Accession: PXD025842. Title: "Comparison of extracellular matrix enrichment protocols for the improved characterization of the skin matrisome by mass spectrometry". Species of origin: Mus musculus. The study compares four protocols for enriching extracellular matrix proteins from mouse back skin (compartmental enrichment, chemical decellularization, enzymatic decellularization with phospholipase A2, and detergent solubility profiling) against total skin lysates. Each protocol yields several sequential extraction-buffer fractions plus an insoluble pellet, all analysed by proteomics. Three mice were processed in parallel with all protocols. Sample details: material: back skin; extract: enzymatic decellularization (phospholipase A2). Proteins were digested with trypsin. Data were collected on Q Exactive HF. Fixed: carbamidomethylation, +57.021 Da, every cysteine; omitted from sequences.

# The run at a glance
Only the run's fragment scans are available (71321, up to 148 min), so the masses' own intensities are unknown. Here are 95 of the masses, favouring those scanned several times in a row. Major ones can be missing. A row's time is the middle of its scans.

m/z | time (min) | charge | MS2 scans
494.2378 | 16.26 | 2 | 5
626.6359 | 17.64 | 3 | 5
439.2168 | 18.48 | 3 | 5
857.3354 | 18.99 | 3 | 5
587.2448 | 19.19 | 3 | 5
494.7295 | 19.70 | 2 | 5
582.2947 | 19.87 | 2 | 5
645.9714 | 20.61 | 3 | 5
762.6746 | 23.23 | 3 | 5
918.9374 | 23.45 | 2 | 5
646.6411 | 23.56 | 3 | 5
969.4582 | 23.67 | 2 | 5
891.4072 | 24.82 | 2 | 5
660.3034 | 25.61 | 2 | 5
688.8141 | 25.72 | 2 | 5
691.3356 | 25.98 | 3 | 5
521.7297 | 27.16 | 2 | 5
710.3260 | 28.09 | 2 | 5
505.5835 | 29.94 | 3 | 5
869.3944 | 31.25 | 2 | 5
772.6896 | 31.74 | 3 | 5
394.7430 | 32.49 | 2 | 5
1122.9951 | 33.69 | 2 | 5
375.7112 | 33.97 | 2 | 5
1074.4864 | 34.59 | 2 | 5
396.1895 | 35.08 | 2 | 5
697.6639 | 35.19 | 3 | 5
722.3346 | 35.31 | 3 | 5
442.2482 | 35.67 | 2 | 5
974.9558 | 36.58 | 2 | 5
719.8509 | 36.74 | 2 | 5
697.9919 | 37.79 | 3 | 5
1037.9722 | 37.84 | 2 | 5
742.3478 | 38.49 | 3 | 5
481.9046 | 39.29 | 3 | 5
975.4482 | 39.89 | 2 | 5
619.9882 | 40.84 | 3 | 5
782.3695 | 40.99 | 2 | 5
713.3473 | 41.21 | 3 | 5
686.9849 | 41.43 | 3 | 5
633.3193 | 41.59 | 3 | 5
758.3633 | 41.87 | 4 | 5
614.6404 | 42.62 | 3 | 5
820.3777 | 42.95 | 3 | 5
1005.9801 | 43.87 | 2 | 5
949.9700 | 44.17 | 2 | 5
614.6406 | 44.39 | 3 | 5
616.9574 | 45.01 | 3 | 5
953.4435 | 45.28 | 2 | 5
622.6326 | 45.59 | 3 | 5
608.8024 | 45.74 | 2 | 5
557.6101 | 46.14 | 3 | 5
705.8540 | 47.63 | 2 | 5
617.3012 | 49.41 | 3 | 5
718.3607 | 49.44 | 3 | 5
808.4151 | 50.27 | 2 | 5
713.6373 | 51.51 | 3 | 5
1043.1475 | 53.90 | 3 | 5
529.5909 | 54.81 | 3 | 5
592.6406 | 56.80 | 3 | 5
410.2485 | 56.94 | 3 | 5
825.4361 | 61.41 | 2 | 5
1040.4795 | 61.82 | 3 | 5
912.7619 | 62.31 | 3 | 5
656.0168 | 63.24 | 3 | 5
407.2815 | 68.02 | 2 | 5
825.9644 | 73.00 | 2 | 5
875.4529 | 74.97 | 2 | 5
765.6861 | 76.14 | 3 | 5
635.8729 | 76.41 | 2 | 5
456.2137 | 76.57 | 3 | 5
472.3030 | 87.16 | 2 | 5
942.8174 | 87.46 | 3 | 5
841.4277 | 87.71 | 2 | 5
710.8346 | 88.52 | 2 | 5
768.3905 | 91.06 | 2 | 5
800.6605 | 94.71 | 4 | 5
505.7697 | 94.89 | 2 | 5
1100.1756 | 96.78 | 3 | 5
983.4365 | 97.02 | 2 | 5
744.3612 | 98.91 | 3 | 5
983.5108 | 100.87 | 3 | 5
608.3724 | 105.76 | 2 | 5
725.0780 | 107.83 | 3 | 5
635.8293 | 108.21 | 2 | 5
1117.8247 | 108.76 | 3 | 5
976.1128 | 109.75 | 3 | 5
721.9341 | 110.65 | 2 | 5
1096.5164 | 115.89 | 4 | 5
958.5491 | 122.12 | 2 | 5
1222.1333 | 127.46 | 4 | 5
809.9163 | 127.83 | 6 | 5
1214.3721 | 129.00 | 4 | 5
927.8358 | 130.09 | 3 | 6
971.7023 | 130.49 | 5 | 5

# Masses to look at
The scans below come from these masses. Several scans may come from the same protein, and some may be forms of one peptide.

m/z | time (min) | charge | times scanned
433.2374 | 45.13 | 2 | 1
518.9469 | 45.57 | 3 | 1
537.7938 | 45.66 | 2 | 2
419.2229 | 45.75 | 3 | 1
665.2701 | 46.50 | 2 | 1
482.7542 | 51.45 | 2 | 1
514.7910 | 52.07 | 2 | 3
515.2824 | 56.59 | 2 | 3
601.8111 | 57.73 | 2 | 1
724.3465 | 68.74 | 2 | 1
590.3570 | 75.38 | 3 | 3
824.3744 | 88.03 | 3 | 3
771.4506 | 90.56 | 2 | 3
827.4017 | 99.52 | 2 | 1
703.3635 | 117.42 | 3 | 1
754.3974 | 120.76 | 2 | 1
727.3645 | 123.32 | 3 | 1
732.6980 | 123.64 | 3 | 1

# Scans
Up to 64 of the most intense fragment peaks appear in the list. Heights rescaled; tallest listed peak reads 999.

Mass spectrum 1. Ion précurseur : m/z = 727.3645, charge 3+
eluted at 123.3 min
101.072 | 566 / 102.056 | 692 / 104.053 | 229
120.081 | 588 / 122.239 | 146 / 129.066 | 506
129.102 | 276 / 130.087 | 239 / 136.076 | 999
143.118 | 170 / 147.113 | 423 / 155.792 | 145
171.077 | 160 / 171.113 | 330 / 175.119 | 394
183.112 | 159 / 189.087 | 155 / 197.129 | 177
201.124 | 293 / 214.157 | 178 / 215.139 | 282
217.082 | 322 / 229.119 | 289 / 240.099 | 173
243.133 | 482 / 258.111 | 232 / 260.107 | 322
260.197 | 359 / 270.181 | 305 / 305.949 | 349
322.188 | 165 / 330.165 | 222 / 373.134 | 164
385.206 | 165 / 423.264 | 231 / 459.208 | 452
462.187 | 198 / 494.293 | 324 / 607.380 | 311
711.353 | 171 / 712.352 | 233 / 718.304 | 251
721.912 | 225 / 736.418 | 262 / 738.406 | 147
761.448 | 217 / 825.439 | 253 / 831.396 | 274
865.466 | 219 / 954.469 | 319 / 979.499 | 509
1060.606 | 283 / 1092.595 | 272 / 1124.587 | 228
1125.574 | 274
Putative peptide: TDLEMQIEQLNEELAYLK
P(correct): 0.99
Could also be: n/a
From: Keratin, type I cytoskeletal 15 (Krt15, Q61414) (or a close relative)
Ions assigned:
immonium Q 101.072
immonium E 102.056
immonium M 104.053
y1-H2O 129.102
y1-NH3 130.087
immonium Y 136.076
y1 147.113
a2 189.087
b2 217.082
y2 260.197
b3 330.165
int NEE 373.134
y3 423.264
b4 459.208
y4 494.293
y5 607.380
b6 718.304
y6 736.418
b7 831.396
y7 865.466
y8 979.499
y9 1092.595

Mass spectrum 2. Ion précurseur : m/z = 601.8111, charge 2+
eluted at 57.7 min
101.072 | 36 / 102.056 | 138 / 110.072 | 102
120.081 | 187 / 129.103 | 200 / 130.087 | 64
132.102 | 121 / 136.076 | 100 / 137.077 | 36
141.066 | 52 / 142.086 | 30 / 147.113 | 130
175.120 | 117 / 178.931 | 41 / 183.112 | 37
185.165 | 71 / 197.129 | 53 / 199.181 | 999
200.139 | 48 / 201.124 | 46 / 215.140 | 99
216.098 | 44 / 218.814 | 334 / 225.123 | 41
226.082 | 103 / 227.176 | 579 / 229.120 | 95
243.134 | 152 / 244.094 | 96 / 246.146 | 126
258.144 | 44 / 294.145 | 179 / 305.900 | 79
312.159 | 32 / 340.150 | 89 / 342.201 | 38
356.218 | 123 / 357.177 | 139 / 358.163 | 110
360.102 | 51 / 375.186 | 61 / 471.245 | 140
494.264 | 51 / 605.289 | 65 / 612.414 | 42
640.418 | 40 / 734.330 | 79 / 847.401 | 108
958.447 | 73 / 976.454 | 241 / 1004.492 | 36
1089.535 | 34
Putative peptide: IIEIEDDVEK
P(correct): 0.99
Could also be: n/a
From: Tripartite motif-containing protein 29 (Trim29, Q8R2Q0)
Ions assigned:
immonium E 102.056
y1-H2O 129.103
y1-NH3 130.087
y1 147.113
a2 199.181
int VE-CO 201.124
int IE-CO 215.140
int IE-H2O 225.123
b2 227.176
int VE 229.120
int IE 243.134
y2-H2O 258.144
int IED-H2O 340.150
b3 356.218
int IED 358.163
int EDD 360.102
y5 605.289
y6 734.330
y7 847.401
y8-H2O 958.447
y8 976.454
y9 1089.535

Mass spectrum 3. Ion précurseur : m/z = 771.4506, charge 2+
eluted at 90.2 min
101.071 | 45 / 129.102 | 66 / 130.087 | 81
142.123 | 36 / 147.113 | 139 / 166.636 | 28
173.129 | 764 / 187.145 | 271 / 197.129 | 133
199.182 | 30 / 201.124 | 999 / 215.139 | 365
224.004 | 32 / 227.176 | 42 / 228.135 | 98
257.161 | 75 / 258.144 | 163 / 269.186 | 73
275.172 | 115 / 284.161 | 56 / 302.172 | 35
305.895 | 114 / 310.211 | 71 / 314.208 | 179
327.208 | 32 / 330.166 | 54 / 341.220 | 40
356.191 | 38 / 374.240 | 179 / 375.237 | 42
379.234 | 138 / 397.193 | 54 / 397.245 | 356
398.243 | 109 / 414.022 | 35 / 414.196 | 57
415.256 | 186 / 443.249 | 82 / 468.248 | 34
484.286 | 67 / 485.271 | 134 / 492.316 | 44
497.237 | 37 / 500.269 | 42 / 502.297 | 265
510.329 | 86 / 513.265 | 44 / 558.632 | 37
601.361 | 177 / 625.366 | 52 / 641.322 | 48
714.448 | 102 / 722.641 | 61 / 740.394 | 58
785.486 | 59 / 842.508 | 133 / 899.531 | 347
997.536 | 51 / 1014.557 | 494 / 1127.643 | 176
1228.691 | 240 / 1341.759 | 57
Putative peptide: SIITLDGGALVQVQK
P(correct): 0.99
Could also be: n/a
From: Fatty acid-binding protein, adipocyte (Fabp4, P04117)
Ions assigned:
immonium Q 101.071
y1-H2O 129.102
y1-NH3 130.087
y1 147.113
a2 173.129
int IT-CO 187.145
int IT-H2O 197.129
int II-CO 199.182
b2 201.124
int IT 215.139
int II 227.176
int VQ 228.135
y2-H2O 257.161
y2-NH3 258.144
y2 275.172
b3 314.208
int TLD 330.166
int LVQ 341.220
int QVQ 356.191
y3 374.240
b4-H2O 397.245
b4 415.256
int ITLD 443.249
y4-H2O 484.286
y4-NH3 485.271
y4 502.297
b5-H2O 510.329
y5 601.361
y6 714.448
y7 785.486
y8 842.508
y9 899.531
y10-NH3 997.536
y10 1014.557
y11 1127.643
y12 1228.691

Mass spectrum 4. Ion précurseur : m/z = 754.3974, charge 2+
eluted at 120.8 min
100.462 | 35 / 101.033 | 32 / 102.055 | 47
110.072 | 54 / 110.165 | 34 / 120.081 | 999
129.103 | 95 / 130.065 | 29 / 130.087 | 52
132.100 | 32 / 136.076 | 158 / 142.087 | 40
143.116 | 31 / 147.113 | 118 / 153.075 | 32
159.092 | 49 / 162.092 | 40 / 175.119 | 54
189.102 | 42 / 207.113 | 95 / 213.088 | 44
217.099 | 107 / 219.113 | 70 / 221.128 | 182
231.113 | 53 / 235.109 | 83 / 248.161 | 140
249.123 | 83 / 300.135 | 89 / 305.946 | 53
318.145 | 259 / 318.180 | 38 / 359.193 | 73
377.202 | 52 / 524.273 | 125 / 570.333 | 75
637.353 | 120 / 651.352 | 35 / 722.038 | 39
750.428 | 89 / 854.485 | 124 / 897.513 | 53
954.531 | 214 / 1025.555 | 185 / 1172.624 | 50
Putative peptide: FSTFAGFLLFETK
P(correct): 0.99
Could also be: n/a
From: Complement C1q tumor necrosis factor-related protein 3 (C1qtnf3, Q9ES30)
Ions assigned:
immonium E 102.055
immonium F 120.081
y1-H2O 129.103
y1-NH3 130.087
y1 147.113
a2 207.113
b2-H2O 217.099
int FA 219.113
int TF-CO 221.128
int TF-H2O 231.113
b2 235.109
y2 248.161
int TF 249.123
b3-H2O 318.145
int GFL 318.180
y3-H2O 359.193
y3 377.202
y4 524.273
y5 637.353
y6 750.428
y7 897.513
y8 954.531
y9 1025.555
y10 1172.624

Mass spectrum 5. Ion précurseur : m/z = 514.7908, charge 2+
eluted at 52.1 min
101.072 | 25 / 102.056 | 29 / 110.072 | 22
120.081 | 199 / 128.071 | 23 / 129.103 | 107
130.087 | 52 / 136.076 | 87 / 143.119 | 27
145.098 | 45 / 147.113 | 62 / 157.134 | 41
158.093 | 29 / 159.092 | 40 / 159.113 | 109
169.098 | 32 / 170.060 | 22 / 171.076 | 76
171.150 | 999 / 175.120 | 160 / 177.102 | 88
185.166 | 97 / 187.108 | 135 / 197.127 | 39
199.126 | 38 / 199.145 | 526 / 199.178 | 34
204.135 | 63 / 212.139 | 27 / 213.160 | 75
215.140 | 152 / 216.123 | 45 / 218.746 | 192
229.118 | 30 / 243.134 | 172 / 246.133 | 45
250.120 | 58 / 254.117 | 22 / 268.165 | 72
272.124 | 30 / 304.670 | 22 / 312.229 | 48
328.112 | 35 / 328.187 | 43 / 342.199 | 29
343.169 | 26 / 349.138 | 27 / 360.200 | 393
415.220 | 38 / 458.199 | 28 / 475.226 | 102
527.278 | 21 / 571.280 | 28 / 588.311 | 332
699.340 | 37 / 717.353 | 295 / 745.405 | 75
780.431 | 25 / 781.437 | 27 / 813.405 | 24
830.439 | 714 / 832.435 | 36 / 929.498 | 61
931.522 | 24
Putative peptide: VVLEIDNAR
P(correct): 0.99
Could also be: n/a
From: Keratin, type I cytoskeletal 15 (Krt15, Q61414) (or a close relative)
Ions assigned:
immonium E 102.056
y1-NH3 158.093
a2 171.150
y1 175.120
int VL-CO 185.166
b2 199.145
int VL 213.160
int LE-CO 215.140
int ID 229.118
int LE 243.134
b3 312.229
y3-NH3 343.169
y3 360.200
y4-NH3 458.199
y4 475.226
y5-NH3 571.280
y5 588.311
y6-H2O 699.340
y6 717.353
y7-NH3 813.405
y7 830.439

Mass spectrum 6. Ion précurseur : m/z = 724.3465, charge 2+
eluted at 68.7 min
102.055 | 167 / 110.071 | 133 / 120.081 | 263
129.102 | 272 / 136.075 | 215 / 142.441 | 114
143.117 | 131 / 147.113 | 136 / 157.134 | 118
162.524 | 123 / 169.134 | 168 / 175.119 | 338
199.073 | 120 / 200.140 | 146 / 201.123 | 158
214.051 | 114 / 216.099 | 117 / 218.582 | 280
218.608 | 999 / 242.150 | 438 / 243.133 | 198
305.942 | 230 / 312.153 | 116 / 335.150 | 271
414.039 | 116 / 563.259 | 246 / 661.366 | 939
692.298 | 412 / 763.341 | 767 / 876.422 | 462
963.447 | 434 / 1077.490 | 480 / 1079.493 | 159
Putative peptide: AGLENSLAEVECR
P(correct): 0.99
Could also be: n/a
From: Keratin, type I cytoskeletal 15 (Krt15, Q61414) (or a close relative)
Ions assigned:
immonium E 102.055
y1 175.119
int SL 201.123
b3 242.150
int LE 243.133
y2 335.150
y4 563.259
y5 692.298
y6 763.341
y7 876.422
y8 963.447
y9 1077.490

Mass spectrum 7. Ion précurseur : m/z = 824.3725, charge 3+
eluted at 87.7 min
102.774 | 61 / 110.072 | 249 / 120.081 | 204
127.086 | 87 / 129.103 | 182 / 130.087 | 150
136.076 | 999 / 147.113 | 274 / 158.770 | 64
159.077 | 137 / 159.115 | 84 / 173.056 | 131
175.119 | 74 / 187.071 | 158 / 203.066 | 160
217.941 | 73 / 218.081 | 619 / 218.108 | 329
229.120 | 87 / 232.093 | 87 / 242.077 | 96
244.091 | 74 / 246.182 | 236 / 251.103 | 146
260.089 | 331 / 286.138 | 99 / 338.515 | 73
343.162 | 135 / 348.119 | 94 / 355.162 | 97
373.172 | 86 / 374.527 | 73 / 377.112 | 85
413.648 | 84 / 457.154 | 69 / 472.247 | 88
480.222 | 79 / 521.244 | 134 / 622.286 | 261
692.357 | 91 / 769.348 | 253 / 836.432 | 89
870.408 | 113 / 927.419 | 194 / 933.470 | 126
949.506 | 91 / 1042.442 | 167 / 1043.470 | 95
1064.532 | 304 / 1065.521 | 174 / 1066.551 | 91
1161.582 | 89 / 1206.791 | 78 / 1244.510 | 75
Putative peptide: DGSIVIHNLDYSDN[Deamidated]GTFTCDVK
P(correct): 0.90
Could also be: n/a
From: Myelin protein P0 (Mpz, P27573)
Ions assigned:
immonium H 110.072
immonium F 120.081
y1-H2O 129.103
y1-NH3 130.087
immonium Y 136.076
y1 147.113
int GT 159.077
b2 173.056
int SD 203.066
int LD 229.120
a3 232.093
b3-H2O 242.077
y2 246.182
int YS 251.103
b3 260.089
int NLD 343.162
b4-H2O 355.162
b4 373.172
int TCD 377.112
b5 472.247
int HNLD 480.222
y4 521.244
y5 622.286
y6 769.348
b8 836.432
y7 870.408
y8 927.419
b9 949.506
y9 1042.442
b10 1064.532
y11 1244.510

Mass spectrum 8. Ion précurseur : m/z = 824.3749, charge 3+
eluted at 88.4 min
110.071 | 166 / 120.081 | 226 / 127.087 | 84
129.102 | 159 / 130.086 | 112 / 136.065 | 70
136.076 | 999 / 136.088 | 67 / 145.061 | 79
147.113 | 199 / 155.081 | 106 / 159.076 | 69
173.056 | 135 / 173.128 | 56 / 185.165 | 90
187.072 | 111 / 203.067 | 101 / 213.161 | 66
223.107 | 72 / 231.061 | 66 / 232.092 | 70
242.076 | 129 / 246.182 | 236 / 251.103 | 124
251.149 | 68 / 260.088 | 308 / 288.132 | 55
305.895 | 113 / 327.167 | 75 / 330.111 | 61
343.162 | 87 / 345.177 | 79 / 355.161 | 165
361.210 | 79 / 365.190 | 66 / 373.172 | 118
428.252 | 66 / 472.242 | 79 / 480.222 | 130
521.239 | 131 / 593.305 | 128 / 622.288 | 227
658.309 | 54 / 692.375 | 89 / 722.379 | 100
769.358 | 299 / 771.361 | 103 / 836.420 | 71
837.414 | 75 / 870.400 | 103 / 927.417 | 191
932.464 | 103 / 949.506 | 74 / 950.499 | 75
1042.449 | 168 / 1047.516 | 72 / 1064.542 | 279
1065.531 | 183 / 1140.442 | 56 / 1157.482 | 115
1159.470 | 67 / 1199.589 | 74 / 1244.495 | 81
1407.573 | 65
Same precursor as scan 7. Shared peaks include that scan's y2, y4, y5, y6, y7, y8, y9 and y11.
Putative peptide: DGSIVIHNLDYSDN[Deamidated]GTFTCDVK
P(correct): 0.99
Could also be: n/a
From: Myelin protein P0 (Mpz, P27573)
Ions assigned:
immonium H 110.071
immonium F 120.081
y1-H2O 129.102
y1-NH3 130.086
immonium Y 136.076
a2 145.061
y1 147.113
int GT 159.076
b2 173.056
int IV-CO 185.165
int SD 203.067
int IV 213.161
int YS-CO 223.107
int DN[Deamidated] 231.061
a3 232.092
b3-H2O 242.076
y2 246.182
int YS 251.103
int IH 251.149
b3 260.088
int NLD 343.162
a4 345.177
b4-H2O 355.161
y3 361.210
int IHN 365.190
b4 373.172
b5 472.242
int HNLD 480.222
y4 521.239
y5 622.288
b7 722.379
y6 769.358
b8 836.420
y7 870.400
y8 927.417
b9 949.506
y9 1042.449
b10-NH3 1047.516
b10 1064.542
y10-NH3 1140.442
y10 1157.482
y11 1244.495
y12 1407.573

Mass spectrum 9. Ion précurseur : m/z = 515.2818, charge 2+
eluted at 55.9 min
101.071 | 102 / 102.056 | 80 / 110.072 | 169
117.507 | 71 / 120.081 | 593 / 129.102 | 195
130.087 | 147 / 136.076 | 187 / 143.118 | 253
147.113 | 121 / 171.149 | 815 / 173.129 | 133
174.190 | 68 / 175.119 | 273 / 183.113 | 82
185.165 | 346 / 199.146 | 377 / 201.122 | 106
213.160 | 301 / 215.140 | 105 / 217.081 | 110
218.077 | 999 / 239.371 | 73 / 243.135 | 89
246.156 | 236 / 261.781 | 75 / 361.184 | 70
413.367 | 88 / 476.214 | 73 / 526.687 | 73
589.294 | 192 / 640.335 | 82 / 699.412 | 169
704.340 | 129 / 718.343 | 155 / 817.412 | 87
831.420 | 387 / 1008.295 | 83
Against scan 5, the neutral mass is about 0.98 Da heavier. Shared peaks include scan 5's b2 and y1. Shifted by that mass: that scan's y3 to 361.184, y4 to 476.214, y5 to 589.294, y6 to 718.343, y7 to 831.420.
Putative peptide: VVLEIDN[Deamidated]AR
P(correct): 0.99
Could also be: n/a
From: Keratin, type I cytoskeletal 15 (Krt15, Q61414) (or a close relative)
Ions assigned:
immonium E 102.056
a2 171.149
y1 175.119
b2 199.146
y2 246.156
y3 361.184
y4 476.214
y5 589.294
y6 718.343
y7 831.420

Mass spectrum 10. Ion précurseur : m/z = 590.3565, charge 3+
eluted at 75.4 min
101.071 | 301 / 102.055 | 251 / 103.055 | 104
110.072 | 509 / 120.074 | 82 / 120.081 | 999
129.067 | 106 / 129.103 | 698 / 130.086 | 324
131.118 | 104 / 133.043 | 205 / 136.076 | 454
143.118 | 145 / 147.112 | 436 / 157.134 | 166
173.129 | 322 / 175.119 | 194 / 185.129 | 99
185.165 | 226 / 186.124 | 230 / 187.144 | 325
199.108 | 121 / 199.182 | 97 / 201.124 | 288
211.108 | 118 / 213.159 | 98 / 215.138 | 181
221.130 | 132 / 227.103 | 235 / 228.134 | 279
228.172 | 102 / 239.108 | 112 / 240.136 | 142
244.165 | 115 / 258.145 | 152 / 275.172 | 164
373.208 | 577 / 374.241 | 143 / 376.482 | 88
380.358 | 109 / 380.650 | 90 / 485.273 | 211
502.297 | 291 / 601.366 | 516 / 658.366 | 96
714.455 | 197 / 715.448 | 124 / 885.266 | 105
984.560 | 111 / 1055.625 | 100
Against scan 3, this peptide measures about 227.16 Da heavier. The peaks in common include that scan's y1, y2, y3, y4, y5 and y6.
Putative peptide: VKSIITLDGGALVQVQK
P(correct): 0.99
Could also be: n/a
From: Fatty acid-binding protein, adipocyte (Fabp4, P04117)
Ions assigned:
immonium Q 101.071
y1-H2O 129.103
y1-NH3 130.086
y1 147.112
b2 228.172
y2-NH3 258.145
y2 275.172
y3 374.241
y4-NH3 485.273
y4 502.297
y5 601.366
y6 714.455
b10 984.560
b11 1055.625

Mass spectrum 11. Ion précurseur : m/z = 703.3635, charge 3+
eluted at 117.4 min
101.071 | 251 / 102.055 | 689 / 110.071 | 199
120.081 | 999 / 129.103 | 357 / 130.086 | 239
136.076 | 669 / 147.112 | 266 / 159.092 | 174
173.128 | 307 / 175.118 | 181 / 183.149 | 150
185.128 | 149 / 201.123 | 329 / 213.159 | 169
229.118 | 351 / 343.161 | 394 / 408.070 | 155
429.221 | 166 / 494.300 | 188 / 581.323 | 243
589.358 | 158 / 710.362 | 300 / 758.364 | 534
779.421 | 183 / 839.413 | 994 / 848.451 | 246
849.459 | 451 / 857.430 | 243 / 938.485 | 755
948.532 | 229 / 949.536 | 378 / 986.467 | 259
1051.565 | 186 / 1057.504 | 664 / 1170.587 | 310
Putative peptide: KSDLEANVEALVEESSFLK
P(correct): 0.99
Could also be: n/a
From: Keratin, type II cuticular Hb5 (Krt85, Q9Z2T6) (or a close relative)
Ions assigned:
immonium E 102.055
immonium F 120.081
y1-H2O 129.103
y1-NH3 130.086
y1 147.112
int AL 185.128
int DL-CO 201.123
int LV 213.159
int DL 229.118
int NVE 343.161
b8^2+ 429.221
y4 494.300
y5 581.323
y6 710.362
b7 758.364
y7 839.413
b8 857.430
y8 938.485
b9 986.467
y9 1051.565
b10 1057.504
b11 1170.587

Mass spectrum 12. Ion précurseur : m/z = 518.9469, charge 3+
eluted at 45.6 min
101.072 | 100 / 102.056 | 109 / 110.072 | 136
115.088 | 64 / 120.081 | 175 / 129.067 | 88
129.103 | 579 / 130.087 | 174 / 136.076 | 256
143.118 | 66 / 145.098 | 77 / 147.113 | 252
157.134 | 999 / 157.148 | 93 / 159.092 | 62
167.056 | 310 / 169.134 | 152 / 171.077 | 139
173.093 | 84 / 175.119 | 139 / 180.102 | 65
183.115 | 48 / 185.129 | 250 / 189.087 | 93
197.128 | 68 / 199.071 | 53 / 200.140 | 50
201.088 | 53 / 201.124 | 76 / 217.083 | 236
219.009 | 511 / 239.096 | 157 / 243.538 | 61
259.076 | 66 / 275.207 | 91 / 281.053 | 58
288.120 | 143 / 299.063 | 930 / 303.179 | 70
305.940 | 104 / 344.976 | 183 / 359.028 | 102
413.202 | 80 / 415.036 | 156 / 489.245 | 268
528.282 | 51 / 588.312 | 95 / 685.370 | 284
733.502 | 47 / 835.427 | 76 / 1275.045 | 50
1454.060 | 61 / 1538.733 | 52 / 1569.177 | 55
Putative peptide: TDQGIKNLPVGEAGR
P(correct): 0.90
Could also be: n/a
From: Catalase (Cat, P24270)
Ions assigned:
immonium Q 101.072
immonium E 102.056
y1 175.119
a2 189.087
b2-H2O 199.071
b2 217.083
y3 303.179
y5 489.245
y6 588.312
y7 685.370

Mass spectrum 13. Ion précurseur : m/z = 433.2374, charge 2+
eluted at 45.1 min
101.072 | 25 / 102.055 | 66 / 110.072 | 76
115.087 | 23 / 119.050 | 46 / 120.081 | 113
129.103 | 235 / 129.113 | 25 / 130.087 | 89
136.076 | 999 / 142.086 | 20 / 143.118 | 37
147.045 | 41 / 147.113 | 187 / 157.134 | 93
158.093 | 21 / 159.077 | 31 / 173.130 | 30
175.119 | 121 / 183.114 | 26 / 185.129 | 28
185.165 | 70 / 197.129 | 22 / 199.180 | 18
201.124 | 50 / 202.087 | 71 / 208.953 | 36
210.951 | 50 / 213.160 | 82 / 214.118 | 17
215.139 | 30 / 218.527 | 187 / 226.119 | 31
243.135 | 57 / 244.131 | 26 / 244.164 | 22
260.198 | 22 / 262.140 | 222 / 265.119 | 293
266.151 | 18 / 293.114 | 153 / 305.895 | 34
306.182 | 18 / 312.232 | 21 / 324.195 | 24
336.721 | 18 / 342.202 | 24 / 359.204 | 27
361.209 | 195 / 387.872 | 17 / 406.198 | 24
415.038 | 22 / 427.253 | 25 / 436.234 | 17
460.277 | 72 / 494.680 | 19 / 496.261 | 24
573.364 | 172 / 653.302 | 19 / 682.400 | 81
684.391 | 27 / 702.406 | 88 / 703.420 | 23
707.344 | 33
Putative peptide: YELVVDK
P(correct): 0.99
Could also be: n/a
From: Laminin subunit alpha-4 (Lama4, P97927)
Ions assigned:
immonium E 102.055
y1-H2O 129.103
y1-NH3 130.087
immonium Y 136.076
y1 147.113
int LV-CO 185.165
int LV 213.160
int EL-CO 215.139
int EL 243.135
y2-H2O 244.131
y2 262.140
a2 265.119
b2 293.114
int ELV-H2O 324.195
int ELV 342.202
y3 361.209
b3 406.198
int LVVD 427.253
y4 460.277
y5 573.364
y6-H2O 684.391
y6 702.406

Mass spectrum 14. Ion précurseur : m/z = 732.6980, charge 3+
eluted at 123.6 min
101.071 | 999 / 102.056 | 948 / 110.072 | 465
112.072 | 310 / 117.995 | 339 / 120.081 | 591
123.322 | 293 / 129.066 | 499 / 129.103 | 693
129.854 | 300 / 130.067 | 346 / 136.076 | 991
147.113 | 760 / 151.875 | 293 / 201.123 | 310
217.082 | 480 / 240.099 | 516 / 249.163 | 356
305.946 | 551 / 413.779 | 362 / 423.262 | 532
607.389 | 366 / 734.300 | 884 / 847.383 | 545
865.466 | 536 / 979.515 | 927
Relative to scan 1, the neutral mass is about 16.00 Da heavier. Recurring here: that scan's b2, y1, y3, y5, y7 and y8. Moved by the same mass: scan 1's b6 to 734.300, b7 to 847.383.
Putative peptide: TDLEM[Oxidation]QIEQLNEELAYLK
P(correct): 0.90
Could also be: n/a
From: Keratin, type I cytoskeletal 15 (Krt15, Q61414) (or a close relative)
Ions assigned:
immonium Q 101.071
immonium E 102.056
y1-H2O 129.103
immonium Y 136.076
y1 147.113
b2 217.082
y3 423.262
y5 607.389
b6 734.300
b7 847.383
y7 865.466
y8 979.515

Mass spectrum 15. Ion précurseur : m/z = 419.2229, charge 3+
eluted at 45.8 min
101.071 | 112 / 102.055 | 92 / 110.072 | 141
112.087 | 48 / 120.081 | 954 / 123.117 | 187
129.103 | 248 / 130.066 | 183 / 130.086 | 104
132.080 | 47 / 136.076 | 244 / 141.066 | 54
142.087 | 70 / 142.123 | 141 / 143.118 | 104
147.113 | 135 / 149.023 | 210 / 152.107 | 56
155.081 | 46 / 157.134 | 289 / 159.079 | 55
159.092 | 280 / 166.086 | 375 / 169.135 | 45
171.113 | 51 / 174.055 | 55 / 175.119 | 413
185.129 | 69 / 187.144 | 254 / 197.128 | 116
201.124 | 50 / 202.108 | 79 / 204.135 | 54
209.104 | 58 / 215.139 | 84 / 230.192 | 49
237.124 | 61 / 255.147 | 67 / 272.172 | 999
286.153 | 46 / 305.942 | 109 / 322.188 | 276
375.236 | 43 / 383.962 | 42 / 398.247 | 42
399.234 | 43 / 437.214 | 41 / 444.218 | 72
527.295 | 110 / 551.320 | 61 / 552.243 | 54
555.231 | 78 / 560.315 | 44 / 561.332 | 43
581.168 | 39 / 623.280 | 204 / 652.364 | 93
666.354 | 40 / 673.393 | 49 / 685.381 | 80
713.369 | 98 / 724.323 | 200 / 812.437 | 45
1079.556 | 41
Putative peptide: ERIQWVGDPR
P(correct): 0.99
Could also be: n/a
From: Myelin protein P0 (Mpz, P27573)
Ions assigned:
immonium Q 101.071
a1 102.055
immonium R-NH3 112.087
immonium W 159.092
y1 175.119
y2-NH3 255.147
y2 272.172
b2 286.153
b3 399.234
y4 444.218
b4 527.295
a5 685.381
b5 713.369
b6 812.437

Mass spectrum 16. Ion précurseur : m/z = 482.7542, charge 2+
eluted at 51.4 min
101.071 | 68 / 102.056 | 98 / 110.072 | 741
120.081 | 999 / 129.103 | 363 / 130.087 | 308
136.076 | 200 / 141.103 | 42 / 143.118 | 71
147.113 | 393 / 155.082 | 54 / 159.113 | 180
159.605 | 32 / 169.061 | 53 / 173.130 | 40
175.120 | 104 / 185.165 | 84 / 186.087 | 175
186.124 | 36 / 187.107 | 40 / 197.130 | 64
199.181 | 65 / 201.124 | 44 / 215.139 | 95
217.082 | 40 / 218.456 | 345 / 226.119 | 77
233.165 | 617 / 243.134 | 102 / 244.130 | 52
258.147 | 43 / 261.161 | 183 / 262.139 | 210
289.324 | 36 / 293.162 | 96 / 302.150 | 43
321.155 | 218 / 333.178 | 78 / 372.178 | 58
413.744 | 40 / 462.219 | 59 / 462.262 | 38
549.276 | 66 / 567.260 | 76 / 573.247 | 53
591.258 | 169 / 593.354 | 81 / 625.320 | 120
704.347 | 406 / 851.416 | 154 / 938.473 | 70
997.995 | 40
Putative peptide: LFIEEAN[Deamidated]K
P(correct): 0.99
Could also be: n/a
From: Laminin subunit alpha-4 (Lama4, P97927)
Ions assigned:
immonium E 102.056
immonium F 120.081
y1-H2O 129.103
y1-NH3 130.087
y1 147.113
int IE-CO 215.139
a2 233.165
int IE 243.134
y2-H2O 244.130
b2 261.161
y2 262.139
y3 333.178
int IEE 372.178
y4 462.219
y5-H2O 573.247
y5 591.258
y6 704.347
y7 851.416

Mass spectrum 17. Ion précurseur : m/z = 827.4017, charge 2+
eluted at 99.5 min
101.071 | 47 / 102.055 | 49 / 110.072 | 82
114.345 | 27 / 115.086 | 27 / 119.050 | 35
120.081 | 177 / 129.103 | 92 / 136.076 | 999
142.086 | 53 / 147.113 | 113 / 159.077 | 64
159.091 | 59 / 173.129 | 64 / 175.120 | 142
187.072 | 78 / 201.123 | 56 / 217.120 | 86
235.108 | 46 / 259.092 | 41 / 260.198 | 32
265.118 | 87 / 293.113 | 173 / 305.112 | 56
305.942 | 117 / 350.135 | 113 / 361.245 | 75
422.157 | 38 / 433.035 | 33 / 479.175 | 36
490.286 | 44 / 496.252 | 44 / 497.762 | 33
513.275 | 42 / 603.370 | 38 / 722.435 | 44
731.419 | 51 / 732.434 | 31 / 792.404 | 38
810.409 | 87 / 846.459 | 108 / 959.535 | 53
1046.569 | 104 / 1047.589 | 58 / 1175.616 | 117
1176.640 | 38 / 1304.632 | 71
Putative peptide: not identified

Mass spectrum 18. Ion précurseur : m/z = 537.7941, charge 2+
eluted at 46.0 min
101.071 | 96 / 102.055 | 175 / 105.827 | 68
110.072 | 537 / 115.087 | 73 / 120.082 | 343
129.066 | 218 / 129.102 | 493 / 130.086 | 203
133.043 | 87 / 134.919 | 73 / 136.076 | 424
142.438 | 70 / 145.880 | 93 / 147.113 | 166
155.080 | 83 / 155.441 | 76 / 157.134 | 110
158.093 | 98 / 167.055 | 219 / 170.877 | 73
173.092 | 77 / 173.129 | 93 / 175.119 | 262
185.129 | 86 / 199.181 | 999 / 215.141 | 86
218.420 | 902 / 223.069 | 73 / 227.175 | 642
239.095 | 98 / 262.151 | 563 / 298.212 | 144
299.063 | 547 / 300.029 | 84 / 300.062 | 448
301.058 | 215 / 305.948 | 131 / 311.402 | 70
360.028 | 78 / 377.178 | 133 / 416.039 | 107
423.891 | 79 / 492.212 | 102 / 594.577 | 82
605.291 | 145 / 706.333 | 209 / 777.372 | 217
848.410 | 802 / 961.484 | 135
Putative peptide: ILAATIDN[Deamidated]SR
P(correct): 0.99
Could also be: n/a
From: Keratin, type I cytoskeletal 15 (Krt15, Q61414) (or a close relative)
Ions assigned:
y1-NH3 158.093
y1 175.119
a2 199.181
b2 227.175
y2 262.151
b3 298.212
y3 377.178
y5 605.291
y6 706.333
y7 777.372
y8 848.410
y9 961.484

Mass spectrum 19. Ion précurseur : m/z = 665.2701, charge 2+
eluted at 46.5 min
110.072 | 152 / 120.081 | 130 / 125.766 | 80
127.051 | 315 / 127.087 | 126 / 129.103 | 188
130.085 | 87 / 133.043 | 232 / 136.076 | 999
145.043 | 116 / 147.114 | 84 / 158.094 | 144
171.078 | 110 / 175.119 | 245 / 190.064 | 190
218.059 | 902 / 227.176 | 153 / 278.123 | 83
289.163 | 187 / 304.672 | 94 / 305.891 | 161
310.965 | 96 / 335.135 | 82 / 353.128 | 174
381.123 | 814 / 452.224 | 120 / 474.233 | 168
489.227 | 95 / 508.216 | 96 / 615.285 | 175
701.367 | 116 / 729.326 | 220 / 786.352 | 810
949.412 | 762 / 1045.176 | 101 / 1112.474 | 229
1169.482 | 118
Putative peptide: CGYYGNYYGGR
P(correct): 0.99
Could also be: n/a
From: Keratin-associated protein 6-5 (Krtap6-5, Q925H3) (or a close relative)
Ions assigned:
a1 133.043
immonium Y 136.076
y1-NH3 158.094
y1 175.119
a2 190.064
b2 218.059
y3 289.163
int YGN 335.135
a3 353.128
b3 381.123
y4 452.224
y5 615.285
y6 729.326
y7 786.352
y8 949.412
y9 1112.474
y10 1169.482

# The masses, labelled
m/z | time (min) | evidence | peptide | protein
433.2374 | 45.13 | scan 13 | YELVVDK | Lama4
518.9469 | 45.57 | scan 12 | TDQGIKNLPVGEAGR | Cat
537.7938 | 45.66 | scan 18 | ILAATIDN[Deamidated]SR | Krt15 (or a close relative)
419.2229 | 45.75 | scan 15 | ERIQWVGDPR | Mpz
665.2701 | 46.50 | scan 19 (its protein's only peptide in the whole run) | CGYYGNYYGGR | Krtap6-5 (or a close relative) (rests on one peptide)
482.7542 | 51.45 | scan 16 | LFIEEAN[Deamidated]K | Lama4
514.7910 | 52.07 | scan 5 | VVLEIDNAR | Krt15 (or a close relative)
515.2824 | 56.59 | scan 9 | VVLEIDN[Deamidated]AR | Krt15 (or a close relative)
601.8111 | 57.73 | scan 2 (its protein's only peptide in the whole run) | IIEIEDDVEK | Trim29 (rests on one peptide)
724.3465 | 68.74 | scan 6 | AGLENSLAEVECR | Krt15 (or a close relative)
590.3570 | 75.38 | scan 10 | VKSIITLDGGALVQVQK | Fabp4
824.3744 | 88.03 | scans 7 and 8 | DGSIVIHNLDYSDN[Deamidated]GTFTCDVK | Mpz
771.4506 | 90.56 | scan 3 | SIITLDGGALVQVQK | Fabp4
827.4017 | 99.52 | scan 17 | unknown | -
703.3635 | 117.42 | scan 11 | KSDLEANVEALVEESSFLK | Krt85 (or a close relative)
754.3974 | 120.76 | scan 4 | FSTFAGFLLFETK | C1qtnf3
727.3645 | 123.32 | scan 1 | TDLEMQIEQLNEELAYLK | Krt15 (or a close relative)
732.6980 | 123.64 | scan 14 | TDLEM[Oxidation]QIEQLNEELAYLK | Krt15 (or a close relative)

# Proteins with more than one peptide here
- Scans 1, 5, 6, 9, 14 and 18: 4 peptides of Keratin, type I cytoskeletal 15 (Krt15, Q61414). These scans cover residues 160-178, 217-234 and 337-349 of its 452 residues.
- Scans 3 and 10: 2 peptides of Fatty acid-binding protein, adipocyte (Fabp4, P04117). These scans cover residues 81-97 of its 132 residues.
- Scans 7, 8 and 15: 2 peptides of Myelin protein P0 (Mpz, P27573). These scans cover residues 97-106 and 109-130 of its 248 residues.
- Scans 13 and 16: 2 peptides of Laminin subunit alpha-4 (Lama4, P97927). These scans cover residues 729-736 and 1319-1325 of its 1816 residues.